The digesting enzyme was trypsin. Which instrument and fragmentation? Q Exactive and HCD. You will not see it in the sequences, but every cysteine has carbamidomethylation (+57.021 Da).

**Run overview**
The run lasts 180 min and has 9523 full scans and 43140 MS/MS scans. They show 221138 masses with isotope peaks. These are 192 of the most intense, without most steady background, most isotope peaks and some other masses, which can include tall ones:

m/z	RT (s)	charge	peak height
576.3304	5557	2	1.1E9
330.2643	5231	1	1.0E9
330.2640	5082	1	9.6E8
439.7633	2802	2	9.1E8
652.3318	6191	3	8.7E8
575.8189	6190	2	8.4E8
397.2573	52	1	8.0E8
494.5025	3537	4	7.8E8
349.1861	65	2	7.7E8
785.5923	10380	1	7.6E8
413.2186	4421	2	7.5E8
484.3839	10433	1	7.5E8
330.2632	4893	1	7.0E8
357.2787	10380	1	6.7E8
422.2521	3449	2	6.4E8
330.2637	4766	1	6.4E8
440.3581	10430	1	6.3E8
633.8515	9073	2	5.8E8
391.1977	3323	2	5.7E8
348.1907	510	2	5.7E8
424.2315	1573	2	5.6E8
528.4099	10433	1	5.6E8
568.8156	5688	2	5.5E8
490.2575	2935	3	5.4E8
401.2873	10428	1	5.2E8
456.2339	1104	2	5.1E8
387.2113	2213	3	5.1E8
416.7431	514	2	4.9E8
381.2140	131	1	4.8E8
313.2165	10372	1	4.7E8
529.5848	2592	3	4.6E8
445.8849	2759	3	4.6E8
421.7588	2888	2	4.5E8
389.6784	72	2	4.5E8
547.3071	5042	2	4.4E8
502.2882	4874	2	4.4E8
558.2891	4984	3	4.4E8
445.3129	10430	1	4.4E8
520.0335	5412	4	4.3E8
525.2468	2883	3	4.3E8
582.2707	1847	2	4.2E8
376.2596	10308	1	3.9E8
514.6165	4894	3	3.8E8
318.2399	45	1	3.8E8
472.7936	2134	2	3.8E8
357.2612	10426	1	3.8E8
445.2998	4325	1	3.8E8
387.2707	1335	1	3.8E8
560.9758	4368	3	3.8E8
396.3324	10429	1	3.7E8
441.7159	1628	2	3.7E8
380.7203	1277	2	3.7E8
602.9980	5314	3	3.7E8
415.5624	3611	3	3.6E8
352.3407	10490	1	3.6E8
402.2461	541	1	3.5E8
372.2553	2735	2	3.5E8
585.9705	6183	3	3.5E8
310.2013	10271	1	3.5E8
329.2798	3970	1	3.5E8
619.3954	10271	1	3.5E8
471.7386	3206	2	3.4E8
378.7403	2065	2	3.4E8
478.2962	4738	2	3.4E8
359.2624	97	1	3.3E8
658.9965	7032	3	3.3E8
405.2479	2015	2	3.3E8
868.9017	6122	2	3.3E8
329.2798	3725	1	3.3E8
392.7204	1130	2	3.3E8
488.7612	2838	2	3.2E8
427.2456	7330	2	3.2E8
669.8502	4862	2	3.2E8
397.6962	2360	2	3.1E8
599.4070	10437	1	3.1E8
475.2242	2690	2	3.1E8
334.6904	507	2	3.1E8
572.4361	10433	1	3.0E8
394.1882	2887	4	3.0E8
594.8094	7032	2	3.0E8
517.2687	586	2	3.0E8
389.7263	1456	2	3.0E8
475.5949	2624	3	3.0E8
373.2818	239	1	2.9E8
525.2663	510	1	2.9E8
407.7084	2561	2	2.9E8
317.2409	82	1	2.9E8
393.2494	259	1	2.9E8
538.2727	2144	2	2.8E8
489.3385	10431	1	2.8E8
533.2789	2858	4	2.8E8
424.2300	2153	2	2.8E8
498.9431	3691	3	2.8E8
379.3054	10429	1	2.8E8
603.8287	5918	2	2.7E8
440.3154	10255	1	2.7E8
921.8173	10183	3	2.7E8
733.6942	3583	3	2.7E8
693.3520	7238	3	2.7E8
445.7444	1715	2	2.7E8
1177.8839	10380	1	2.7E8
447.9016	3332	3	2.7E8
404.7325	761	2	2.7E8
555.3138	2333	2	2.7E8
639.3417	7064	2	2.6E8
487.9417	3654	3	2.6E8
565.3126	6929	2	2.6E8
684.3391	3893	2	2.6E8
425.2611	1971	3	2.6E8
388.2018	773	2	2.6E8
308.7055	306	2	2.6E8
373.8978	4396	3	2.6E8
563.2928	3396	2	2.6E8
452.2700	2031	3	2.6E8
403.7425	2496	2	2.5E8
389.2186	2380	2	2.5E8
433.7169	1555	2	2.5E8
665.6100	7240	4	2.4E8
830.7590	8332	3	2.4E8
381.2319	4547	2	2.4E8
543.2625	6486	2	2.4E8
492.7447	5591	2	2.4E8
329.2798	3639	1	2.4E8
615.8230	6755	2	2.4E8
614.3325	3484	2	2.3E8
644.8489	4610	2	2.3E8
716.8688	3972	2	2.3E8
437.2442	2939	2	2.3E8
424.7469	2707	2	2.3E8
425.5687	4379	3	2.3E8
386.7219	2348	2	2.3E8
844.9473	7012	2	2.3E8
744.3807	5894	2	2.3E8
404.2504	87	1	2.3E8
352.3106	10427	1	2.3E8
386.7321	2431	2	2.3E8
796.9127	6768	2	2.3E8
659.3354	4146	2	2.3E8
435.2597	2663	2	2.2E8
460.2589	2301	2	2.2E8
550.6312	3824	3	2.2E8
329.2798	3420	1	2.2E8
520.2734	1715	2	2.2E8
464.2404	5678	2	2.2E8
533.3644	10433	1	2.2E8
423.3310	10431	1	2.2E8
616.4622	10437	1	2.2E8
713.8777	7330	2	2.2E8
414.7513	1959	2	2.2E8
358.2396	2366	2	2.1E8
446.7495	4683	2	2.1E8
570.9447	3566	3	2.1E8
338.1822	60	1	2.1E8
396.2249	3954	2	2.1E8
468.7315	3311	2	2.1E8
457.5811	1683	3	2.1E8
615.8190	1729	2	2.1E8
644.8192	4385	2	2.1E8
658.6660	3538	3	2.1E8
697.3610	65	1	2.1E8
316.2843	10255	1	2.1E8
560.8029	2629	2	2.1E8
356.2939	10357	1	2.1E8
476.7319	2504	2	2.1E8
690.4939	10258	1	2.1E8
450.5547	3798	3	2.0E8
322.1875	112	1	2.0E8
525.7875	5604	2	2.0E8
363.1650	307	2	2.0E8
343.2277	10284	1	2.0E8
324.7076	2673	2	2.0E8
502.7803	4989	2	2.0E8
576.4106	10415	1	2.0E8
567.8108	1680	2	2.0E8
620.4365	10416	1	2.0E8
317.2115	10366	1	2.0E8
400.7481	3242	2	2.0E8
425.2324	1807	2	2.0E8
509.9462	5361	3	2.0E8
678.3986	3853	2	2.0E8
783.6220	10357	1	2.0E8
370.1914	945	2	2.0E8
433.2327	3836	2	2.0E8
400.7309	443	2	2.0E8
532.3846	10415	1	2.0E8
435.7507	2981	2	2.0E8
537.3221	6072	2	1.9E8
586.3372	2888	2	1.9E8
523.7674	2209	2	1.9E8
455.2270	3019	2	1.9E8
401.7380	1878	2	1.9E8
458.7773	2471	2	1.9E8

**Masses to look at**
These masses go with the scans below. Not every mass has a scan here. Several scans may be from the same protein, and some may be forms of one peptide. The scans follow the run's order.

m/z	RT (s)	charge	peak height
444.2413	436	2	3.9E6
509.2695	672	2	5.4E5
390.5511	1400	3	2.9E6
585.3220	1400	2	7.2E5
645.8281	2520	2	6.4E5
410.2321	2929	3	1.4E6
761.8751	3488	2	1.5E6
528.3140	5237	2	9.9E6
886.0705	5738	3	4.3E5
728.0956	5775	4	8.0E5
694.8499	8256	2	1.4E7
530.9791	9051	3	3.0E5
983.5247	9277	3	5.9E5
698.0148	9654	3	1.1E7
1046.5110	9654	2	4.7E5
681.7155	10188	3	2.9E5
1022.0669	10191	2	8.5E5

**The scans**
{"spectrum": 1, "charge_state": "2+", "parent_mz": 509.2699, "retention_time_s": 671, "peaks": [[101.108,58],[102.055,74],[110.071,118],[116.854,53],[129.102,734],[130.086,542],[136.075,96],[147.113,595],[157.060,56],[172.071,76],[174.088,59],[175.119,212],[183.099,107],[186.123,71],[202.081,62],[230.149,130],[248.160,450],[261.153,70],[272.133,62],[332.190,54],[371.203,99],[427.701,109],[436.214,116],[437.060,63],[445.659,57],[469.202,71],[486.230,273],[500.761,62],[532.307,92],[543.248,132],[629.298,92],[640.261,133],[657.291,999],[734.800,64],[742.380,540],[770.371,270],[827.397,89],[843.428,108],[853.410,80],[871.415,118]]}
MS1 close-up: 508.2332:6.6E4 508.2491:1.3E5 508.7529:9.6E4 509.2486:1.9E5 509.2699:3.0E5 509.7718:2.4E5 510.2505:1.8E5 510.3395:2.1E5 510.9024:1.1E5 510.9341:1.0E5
Suggested sequence: RDVDGNITK
Confidence: high
Explained peaks: 147.113 (y1), 248.160 (y2), 532.307 (y5), 272.133 (b2), 371.203 (b3), 486.230 (b4), 543.248 (b5), 657.291 (b6), 770.371 (b7), 871.415 (b8), 436.214 (b8^2), 129.102 (y1-H2O), 130.086 (y1-NH3), 230.149 (y2-H2O), 843.428 (y8-H2O), 469.202 (b4-NH3), 640.261 (b6-NH3), 853.410 (b8-H2O), 427.701 (b8-NH3^2), 629.298 (a6), 742.380 (a7), 500.761 (precursor-NH3^2), 172.071 (int. GN), 101.108 (imm(K))

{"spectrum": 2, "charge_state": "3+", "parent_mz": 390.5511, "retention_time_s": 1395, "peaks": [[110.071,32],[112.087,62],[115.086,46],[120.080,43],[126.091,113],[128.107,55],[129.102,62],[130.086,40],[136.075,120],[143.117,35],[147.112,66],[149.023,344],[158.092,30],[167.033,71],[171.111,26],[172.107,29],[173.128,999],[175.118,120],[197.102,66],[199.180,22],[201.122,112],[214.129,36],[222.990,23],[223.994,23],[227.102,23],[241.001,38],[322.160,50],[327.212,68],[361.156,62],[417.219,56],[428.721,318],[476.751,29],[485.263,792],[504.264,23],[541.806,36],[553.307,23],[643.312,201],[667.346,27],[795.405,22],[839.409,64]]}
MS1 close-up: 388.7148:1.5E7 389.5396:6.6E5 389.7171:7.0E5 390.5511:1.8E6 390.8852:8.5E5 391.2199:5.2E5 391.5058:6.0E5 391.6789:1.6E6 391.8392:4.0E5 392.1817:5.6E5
Suggested sequence: SLIGRPENQR
Confidence: high
Explained peaks: 175.118 (y1), 417.219 (y3), 643.312 (y5), 322.160 (y5^2), 428.721 (y7^2), 485.263 (y8^2), 541.806 (y9^2), 201.122 (b2), 158.092 (y1-NH3), 839.409 (y7-NH3), 476.751 (y8-NH3^2), 173.128 (a2), 143.117 (int. IG-CO), 171.111 (int. IG), 214.129 (int. GR), 227.102 (int. PE), 327.212 (int. IGR), 112.087 (imm(R-NH3))

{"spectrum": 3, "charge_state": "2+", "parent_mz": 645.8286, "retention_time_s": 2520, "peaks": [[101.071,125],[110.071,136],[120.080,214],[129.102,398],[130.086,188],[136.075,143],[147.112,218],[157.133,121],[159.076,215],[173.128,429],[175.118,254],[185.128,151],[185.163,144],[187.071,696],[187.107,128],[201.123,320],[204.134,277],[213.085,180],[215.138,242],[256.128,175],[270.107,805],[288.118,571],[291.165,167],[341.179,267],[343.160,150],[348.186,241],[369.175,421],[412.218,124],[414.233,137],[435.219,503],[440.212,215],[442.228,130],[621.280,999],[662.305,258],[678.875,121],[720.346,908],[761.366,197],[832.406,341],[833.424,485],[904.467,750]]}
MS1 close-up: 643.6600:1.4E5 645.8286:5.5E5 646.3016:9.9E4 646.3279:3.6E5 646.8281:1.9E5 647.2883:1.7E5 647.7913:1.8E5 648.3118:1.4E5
Suggested sequence: GETLGIVGESGSGK
Confidence: fairly high
Could also be: GETLGLVGESGSGK (very low)
I/L variants: identical fragment masses.
Explained peaks (first sequence): 147.112 (y1), 204.134 (y2), 291.165 (y3), 348.186 (y4), 435.219 (y5), 621.280 (y7), 720.346 (y8), 833.424 (y9), 187.071 (b2), 288.118 (b3), 129.102 (y1-H2O), 130.086 (y1-NH3), 187.107 (y2-NH3), 270.107 (b3-H2O), 440.212 (b5-H2O), 159.076 (a2), 215.138 (int. TL)

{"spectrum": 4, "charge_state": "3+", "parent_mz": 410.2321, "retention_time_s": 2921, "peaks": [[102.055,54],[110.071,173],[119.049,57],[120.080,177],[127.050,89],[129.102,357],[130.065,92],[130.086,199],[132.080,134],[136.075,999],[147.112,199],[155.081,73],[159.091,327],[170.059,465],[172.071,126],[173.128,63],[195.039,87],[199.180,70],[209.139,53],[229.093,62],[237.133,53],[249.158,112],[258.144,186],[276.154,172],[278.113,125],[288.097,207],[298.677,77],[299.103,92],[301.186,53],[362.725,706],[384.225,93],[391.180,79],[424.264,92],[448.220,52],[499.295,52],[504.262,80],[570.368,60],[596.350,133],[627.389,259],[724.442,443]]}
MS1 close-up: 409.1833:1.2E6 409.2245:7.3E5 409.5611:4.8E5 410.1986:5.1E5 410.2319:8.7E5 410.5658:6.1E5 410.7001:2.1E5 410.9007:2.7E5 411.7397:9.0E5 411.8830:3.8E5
Suggested sequence: NGGYIPGIRPGK
Confidence: high
Explained peaks: 147.112 (y1), 301.186 (y3), 570.368 (y5), 627.389 (y6), 724.442 (y7), 362.725 (y7^2), 172.071 (b2), 229.093 (b3), 129.102 (y1-H2O), 130.086 (y1-NH3), 155.081 (int. PG), 278.113 (int. GGY), 424.264 (int. PGIR), 136.075 (imm(Y))

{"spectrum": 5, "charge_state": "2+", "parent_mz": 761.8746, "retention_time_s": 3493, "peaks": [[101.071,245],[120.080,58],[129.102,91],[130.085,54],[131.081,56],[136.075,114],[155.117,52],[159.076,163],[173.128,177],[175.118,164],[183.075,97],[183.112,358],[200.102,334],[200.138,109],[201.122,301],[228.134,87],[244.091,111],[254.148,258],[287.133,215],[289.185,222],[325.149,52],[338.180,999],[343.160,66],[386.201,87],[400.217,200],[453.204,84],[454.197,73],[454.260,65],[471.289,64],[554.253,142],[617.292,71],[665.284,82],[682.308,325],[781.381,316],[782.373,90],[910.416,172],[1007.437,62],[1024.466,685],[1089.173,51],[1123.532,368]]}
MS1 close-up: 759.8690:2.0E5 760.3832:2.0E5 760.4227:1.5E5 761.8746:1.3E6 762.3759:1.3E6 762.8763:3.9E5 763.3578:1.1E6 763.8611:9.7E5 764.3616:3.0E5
Suggested sequence: LSAQVNEVQTDYR
Confidence: high
Explained peaks: 175.118 (y1), 338.180 (y2), 453.204 (y3), 554.253 (y4), 682.308 (y5), 781.381 (y6), 910.416 (y7), 1024.466 (y8), 1123.532 (y9), 201.122 (b2), 400.217 (b4), 665.284 (y5-NH3), 1007.437 (y8-NH3), 617.292 (y10-H2O^2), 183.112 (b2-H2O), 254.148 (b3-H2O), 173.128 (a2), 131.081 (int. SA-CO), 159.076 (int. SA), 200.102 (int. AQ), 200.138 (int. QV-CO), 228.134 (int. QV), 244.091 (int. NE), 287.133 (int. SAQ), 325.149 (int. VNE-H2O), 343.160 (int. VNE), 386.201 (int. SAQV), 101.071 (imm(Q)), 136.075 (imm(Y))

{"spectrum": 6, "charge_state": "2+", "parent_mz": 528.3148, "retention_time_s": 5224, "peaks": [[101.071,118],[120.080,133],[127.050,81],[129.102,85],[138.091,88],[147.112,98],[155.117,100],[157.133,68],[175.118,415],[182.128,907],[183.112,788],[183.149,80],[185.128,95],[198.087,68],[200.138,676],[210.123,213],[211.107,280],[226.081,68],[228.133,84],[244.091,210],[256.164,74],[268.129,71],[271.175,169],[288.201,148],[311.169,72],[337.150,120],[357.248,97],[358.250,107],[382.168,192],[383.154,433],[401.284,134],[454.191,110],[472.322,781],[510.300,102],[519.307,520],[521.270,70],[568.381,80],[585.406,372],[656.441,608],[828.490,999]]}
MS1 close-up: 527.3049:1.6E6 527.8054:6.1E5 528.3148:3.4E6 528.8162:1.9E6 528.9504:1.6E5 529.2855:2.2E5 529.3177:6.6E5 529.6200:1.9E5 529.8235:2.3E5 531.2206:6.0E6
Suggested sequence: QVGDAIAILR
Confidence: high
Explained peaks: 175.118 (y1), 288.201 (y2), 401.284 (y3), 472.322 (y4), 585.406 (y5), 656.441 (y6), 828.490 (y8), 228.133 (b2), 271.175 (y2-NH3), 568.381 (y5-NH3), 210.123 (b2-H2O), 211.107 (b2-NH3), 268.129 (b3-NH3), 382.168 (b4-H2O), 383.154 (b4-NH3), 454.191 (b5-NH3), 101.071 (a1), 200.138 (a2), 519.307 (precursor-H2O^2), 157.133 (int. AI-CO), 185.128 (int. AI), 244.091 (int. GDA), 256.164 (int. AIA)

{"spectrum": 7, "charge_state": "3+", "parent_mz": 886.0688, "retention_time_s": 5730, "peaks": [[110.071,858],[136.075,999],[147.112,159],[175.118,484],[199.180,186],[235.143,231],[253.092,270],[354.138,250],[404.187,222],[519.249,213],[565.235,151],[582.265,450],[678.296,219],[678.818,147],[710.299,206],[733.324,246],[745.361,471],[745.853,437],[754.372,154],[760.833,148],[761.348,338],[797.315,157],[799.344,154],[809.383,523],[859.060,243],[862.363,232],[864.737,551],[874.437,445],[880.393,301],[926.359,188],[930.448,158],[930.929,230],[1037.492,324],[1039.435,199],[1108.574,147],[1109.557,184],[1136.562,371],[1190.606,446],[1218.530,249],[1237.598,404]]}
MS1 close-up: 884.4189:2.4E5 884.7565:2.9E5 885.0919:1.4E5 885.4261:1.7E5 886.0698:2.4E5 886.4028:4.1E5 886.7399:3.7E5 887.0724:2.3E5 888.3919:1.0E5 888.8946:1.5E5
Suggested sequence: RLETTCIYVTHDQIEAM[Oxidation]TMGDR
Confidence: low
Could also be: RLETTCIYVTHDQIEAMTM[Oxidation]GDR (low)
Localization is not certain.
Explained peaks (first sequence): 175.118 (y1), 797.315 (y7), 926.359 (y8), 1039.435 (y9), 710.299 (y12^2), 760.833 (y13^2), 761.348 (b6), 874.437 (b7), 1037.492 (b8), 519.249 (b8^2), 1136.562 (b9), 1237.598 (b10), 745.361 (b12^2), 809.383 (b13^2), 930.448 (b15^2), 733.324 (y7-CH4SO), 862.363 (y8-CH4SO), 1218.530 (y11-CH4SO), 678.296 (y12-CH4SO^2), 1108.574 (a9), 864.737 (precursor-CH4SO^3), 880.393 (precursor-NH3^3), 253.092 (int. HD), 354.138 (int. THD), 110.071 (imm(H)), 136.075 (imm(Y))

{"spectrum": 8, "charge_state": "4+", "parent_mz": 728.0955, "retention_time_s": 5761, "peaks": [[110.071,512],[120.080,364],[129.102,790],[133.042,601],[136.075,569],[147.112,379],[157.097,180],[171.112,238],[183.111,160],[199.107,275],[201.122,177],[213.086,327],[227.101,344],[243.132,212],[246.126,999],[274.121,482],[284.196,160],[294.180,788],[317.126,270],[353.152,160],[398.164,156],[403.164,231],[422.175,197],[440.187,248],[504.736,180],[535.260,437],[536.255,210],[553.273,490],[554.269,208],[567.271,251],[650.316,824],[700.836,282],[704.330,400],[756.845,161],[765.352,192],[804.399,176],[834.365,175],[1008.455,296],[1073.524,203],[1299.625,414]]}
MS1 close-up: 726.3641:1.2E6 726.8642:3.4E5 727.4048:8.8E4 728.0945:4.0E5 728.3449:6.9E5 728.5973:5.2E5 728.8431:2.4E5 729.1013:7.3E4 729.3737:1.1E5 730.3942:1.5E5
Suggested sequence: TNHSIPDSVGVCIETPEGNVVHTGDFK
Confidence: high
Explained peaks: 147.112 (y1), 294.180 (y2), 567.271 (y5), 704.330 (y6), 1073.524 (y10), 1299.625 (y12), 700.836 (y13^2), 353.152 (b3), 440.187 (b4), 553.273 (b5), 650.316 (b6), 765.352 (b7), 1008.455 (b10), 504.736 (b10^2), 554.269 (b11^2), 129.102 (y1-H2O), 756.845 (y14-NH3^2), 422.175 (b4-H2O), 535.260 (b5-H2O), 536.255 (b5-NH3), 834.365 (b8-H2O), 157.097 (int. VG), 171.112 (int. TP-CO), 183.111 (int. SI-H2O), 199.107 (int. TP), 201.122 (int. SI), 213.086 (int. PD), 227.101 (int. PE), 243.132 (int. IE), 246.126 (int. CI-CO), 274.121 (int. CI), 317.126 (int. GVC), 398.164 (int. PEGN), 403.164 (int. CIE), 110.071 (imm(H)), 120.080 (imm(F)), 133.042 (imm(C(cam)))

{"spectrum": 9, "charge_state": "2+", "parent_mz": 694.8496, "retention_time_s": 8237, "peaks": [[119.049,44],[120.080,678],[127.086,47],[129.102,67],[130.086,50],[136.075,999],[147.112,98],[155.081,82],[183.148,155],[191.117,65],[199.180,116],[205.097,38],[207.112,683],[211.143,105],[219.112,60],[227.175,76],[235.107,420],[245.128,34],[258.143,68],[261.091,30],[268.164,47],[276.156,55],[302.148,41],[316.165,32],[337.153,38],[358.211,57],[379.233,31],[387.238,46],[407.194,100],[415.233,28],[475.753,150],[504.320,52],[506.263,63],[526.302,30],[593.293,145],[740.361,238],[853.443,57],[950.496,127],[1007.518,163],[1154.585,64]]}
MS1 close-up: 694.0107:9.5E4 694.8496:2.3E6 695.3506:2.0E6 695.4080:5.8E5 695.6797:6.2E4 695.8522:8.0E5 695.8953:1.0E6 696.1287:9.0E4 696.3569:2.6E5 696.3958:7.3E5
Suggested sequence: YAFGPLFSVMEK
Confidence: high
Explained peaks: 147.112 (y1), 276.156 (y2), 407.194 (y3), 506.263 (y4), 593.293 (y5), 740.361 (y6), 853.443 (y7), 950.496 (y8), 475.753 (y8^2), 1007.518 (y9), 1154.585 (y10), 235.107 (b2), 129.102 (y1-H2O), 130.086 (y1-NH3), 258.143 (y2-H2O), 207.112 (a2), 127.086 (int. GP-CO), 155.081 (int. GP), 183.148 (int. PL-CO), 191.117 (int. AF-CO), 205.097 (int. FG), 211.143 (int. PL), 219.112 (int. AF), 261.091 (int. ME), 268.164 (int. GPL), 302.148 (int. FGP), 358.211 (int. PLF), 415.233 (int. FGPL), 120.080 (imm(F)), 136.075 (imm(Y))

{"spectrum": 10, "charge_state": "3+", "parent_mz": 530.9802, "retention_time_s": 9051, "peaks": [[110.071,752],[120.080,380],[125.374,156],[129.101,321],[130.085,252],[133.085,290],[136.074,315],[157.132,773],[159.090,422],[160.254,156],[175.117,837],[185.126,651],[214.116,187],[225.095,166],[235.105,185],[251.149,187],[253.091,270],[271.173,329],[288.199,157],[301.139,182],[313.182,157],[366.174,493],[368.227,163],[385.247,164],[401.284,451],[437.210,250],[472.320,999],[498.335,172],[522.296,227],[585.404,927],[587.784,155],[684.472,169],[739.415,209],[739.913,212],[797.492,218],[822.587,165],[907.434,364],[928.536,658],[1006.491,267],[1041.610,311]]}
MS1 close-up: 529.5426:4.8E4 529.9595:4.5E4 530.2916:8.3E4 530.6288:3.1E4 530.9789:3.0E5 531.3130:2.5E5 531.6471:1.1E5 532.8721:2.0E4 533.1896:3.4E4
Suggested sequence: IALDHIDEVIALIR
Confidence: high
Explained peaks: 175.117 (y1), 288.199 (y2), 401.284 (y3), 472.320 (y4), 585.404 (y5), 684.472 (y6), 928.536 (y8), 1041.610 (y9), 739.415 (y13^2), 185.126 (b2), 907.434 (b8), 271.173 (y2-NH3), 157.132 (a2), 225.095 (int. DH-CO), 251.149 (int. HI), 253.091 (int. DH), 366.174 (int. LDH), 437.210 (int. ALDH), 110.071 (imm(H)), 739.913 (y13^2 13C)

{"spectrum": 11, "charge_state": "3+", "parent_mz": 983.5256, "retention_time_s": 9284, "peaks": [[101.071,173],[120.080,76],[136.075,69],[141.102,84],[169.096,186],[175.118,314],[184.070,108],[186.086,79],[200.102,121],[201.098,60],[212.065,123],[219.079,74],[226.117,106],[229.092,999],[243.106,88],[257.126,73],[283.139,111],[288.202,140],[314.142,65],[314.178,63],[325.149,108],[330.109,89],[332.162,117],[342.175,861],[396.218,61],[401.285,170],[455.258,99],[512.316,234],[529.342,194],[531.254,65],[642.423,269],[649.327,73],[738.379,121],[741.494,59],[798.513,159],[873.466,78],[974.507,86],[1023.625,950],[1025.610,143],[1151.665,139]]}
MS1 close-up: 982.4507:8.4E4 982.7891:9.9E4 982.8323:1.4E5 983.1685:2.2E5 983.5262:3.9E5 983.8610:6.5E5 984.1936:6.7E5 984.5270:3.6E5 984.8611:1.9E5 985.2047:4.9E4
Suggested sequence: NNILTQAAQAM[Oxidation]LAQANQQPQGVLQLLR
Confidence: fairly high
Explained peaks: 175.118 (y1), 288.202 (y2), 401.285 (y3), 529.342 (y4), 642.423 (y5), 741.494 (y6), 798.513 (y7), 1023.625 (y9), 512.316 (y9^2), 229.092 (b2), 342.175 (b3), 455.258 (b4), 212.065 (b2-NH3), 325.149 (b3-NH3), 738.379 (b7-NH3), 201.098 (a2), 314.178 (a3), 186.086 (int. AN), 200.102 (int. QA), 219.079 (int. AM[Oxidation]), 226.117 (int. QP), 243.106 (int. NQ), 283.139 (int. PQG), 314.142 (int. QAN), 332.162 (int. AM[Oxidation]L), 101.071 (imm(Q))

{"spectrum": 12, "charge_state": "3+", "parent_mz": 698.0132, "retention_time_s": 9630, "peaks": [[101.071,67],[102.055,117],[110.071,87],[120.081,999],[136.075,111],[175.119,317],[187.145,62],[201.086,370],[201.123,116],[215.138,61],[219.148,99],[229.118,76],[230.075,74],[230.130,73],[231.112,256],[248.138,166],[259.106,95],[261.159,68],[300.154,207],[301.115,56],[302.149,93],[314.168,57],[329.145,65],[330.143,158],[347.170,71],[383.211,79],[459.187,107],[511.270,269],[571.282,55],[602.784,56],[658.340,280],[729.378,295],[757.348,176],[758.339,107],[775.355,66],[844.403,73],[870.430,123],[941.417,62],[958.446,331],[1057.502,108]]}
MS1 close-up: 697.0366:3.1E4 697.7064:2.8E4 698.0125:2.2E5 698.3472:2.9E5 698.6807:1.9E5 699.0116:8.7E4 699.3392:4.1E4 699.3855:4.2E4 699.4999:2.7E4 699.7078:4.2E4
Suggested sequence: QFAELADLFVNDAFGAAHR
Confidence: high
Explained peaks: 175.119 (y1), 383.211 (y3), 511.270 (y5), 658.340 (y6), 729.378 (y7), 844.403 (y8), 958.446 (y9), 1057.502 (y10), 347.170 (b3), 775.355 (b7), 941.417 (y9-NH3), 259.106 (b2-NH3), 330.143 (b3-NH3), 459.187 (b4-NH3), 571.282 (b5-H2O), 757.348 (b7-H2O), 758.339 (b7-NH3), 870.430 (b8-H2O), 101.071 (a1), 248.138 (a2), 201.086 (int. AE), 201.123 (int. DL-CO), 229.118 (int. DL), 230.075 (int. ND), 261.159 (int. LF), 300.154 (int. LAD), 301.115 (int. NDA), 314.168 (int. AEL), 329.145 (int. VND), 102.055 (imm(E)), 110.071 (imm(H)), 120.081 (imm(F))

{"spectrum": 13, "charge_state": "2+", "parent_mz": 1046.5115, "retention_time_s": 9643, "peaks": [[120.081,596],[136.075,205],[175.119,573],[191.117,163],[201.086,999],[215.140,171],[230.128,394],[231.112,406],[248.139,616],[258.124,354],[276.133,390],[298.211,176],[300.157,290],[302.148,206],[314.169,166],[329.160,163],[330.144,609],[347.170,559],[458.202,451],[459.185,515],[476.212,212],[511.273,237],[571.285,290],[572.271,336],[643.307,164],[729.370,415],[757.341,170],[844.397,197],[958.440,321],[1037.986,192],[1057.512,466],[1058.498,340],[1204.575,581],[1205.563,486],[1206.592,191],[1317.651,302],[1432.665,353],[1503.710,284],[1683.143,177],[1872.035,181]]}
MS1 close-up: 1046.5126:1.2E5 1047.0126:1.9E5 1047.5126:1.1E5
The same neutral mass as scan 12, at another charge and at about the same time. The peaks in common include scan 12's b3, y1, y5, y7, y8, y9 and y10.
Suggested sequence: QFAELADLFVNDAFGAAHR
Confidence: high
Explained peaks: 175.119 (y1), 511.273 (y5), 729.370 (y7), 844.397 (y8), 958.440 (y9), 1057.512 (y10), 1204.575 (y11), 1317.651 (y12), 1432.665 (y13), 1503.710 (y14), 276.133 (b2), 347.170 (b3), 476.212 (b4), 258.124 (b2-H2O), 329.160 (b3-H2O), 330.144 (b3-NH3), 458.202 (b4-H2O), 459.185 (b4-NH3), 571.285 (b5-H2O), 572.271 (b5-NH3), 643.307 (b6-NH3), 757.341 (b7-H2O), 248.139 (a2), 1037.986 (precursor-NH3^2), 201.086 (int. AE), 314.169 (int. AEL), 120.081 (imm(F))

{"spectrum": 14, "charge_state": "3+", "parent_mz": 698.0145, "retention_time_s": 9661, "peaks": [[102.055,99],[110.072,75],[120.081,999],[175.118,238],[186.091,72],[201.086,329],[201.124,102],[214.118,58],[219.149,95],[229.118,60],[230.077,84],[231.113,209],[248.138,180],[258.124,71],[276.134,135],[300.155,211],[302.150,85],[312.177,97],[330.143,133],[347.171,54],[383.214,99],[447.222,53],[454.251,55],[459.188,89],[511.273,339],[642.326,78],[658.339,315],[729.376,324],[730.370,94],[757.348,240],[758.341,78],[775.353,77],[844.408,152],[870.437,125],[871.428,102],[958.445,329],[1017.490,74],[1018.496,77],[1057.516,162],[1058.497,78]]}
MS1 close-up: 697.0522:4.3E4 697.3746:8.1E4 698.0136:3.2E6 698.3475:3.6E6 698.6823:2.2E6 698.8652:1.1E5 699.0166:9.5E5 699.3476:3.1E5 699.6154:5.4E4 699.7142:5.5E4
Same precursor as scan 12. Recurring here: that scan's y1, y3, y5, y6, y7, y8, y9 and y10.
Suggested sequence: QFAELADLFVNDAFGAAHR
Confidence: high
Explained peaks: 175.118 (y1), 312.177 (y2), 383.214 (y3), 454.251 (y4), 511.273 (y5), 658.339 (y6), 729.376 (y7), 844.408 (y8), 958.445 (y9), 1057.516 (y10), 276.134 (b2), 347.171 (b3), 775.353 (b7), 258.124 (b2-H2O), 330.143 (b3-NH3), 459.188 (b4-NH3), 642.326 (b6-H2O), 757.348 (b7-H2O), 870.437 (b8-H2O), 248.138 (a2), 201.086 (int. AE), 201.124 (int. DL-CO), 214.118 (int. VN), 229.118 (int. DL), 230.077 (int. ND), 300.155 (int. LAD), 447.222 (int. ADLF), 102.055 (imm(E)), 110.072 (imm(H)), 120.081 (imm(F))

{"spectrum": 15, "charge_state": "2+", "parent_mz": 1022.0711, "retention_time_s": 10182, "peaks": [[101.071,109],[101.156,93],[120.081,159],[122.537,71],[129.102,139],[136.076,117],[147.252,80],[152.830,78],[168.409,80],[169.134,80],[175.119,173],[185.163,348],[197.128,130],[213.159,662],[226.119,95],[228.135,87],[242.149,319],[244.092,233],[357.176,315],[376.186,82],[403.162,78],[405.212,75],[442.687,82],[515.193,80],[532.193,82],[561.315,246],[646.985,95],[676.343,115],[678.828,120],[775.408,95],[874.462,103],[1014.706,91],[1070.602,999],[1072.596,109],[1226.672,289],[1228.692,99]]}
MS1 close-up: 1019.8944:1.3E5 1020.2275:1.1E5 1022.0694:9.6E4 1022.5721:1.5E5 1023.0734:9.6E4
Suggested sequence: IVLQDFTGVPVVVDLAAMR
Confidence: fairly high
Explained peaks: 175.119 (y1), 561.315 (y5), 676.343 (y6), 775.408 (y7), 1226.672 (y12), 213.159 (b2), 874.462 (b8), 185.163 (a2), 169.134 (int. VP-CO), 197.128 (int. VP), 242.149 (int. LQ), 244.092 (int. QD), 357.176 (int. LQD), 405.212 (int. FTGV), 101.071 (imm(Q)), 120.081 (imm(F))

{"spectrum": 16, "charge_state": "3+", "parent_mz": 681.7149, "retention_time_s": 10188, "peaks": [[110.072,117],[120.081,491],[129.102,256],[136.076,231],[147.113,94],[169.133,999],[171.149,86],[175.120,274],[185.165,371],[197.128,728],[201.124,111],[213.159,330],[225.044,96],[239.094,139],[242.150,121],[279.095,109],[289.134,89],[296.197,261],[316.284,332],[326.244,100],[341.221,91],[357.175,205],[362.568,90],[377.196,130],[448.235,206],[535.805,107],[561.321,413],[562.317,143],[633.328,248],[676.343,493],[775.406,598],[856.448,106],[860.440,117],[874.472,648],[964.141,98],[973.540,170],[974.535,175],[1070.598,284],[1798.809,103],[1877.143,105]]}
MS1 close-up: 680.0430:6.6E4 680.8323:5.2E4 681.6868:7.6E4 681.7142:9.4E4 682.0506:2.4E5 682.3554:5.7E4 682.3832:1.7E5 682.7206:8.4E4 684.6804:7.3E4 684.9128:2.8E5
The same neutral mass as scan 15, in a different charge state and at about the same time. Recurring here: scan 15's b2, b8, y1, y5, y6 and y7.
Suggested sequence: IVLQDFTGVPVVVDLAAMR
Confidence: high
Explained peaks: 175.120 (y1), 377.196 (y3), 448.235 (y4), 561.321 (y5), 676.343 (y6), 775.406 (y7), 535.805 (y10^2), 213.159 (b2), 326.244 (b3), 874.472 (b8), 973.540 (b9), 1070.598 (b10), 289.134 (y2-NH3), 856.448 (b8-H2O), 185.165 (a2), 169.133 (int. VP-CO), 197.128 (int. VP), 242.150 (int. LQ), 296.197 (int. VPV), 341.221 (int. VLQ), 357.175 (int. LQD), 120.081 (imm(F)), 974.535 (b9 13C)

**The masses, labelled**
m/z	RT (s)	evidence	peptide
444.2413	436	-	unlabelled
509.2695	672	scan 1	RDVDGNITK
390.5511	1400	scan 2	SLIGRPENQR
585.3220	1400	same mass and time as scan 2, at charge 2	SLIGRPENQR
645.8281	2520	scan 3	GETLGIVGESGSGK
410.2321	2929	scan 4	NGGYIPGIRPGK
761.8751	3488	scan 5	LSAQVNEVQTDYR
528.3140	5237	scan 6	QVGDAIAILR
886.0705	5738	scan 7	RLETTCIYVTHDQIEAM[Oxidation]TMGDR (site uncertain)
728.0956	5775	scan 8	TNHSIPDSVGVCIETPEGNVVHTGDFK
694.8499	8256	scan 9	YAFGPLFSVMEK
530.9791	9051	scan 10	IALDHIDEVIALIR
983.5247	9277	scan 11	NNILTQAAQAM[Oxidation]LAQANQQPQGVLQLLR
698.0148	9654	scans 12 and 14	QFAELADLFVNDAFGAAHR
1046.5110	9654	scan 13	QFAELADLFVNDAFGAAHR
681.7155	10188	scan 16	IVLQDFTGVPVVVDLAAMR
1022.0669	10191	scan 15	IVLQDFTGVPVVVDLAAMR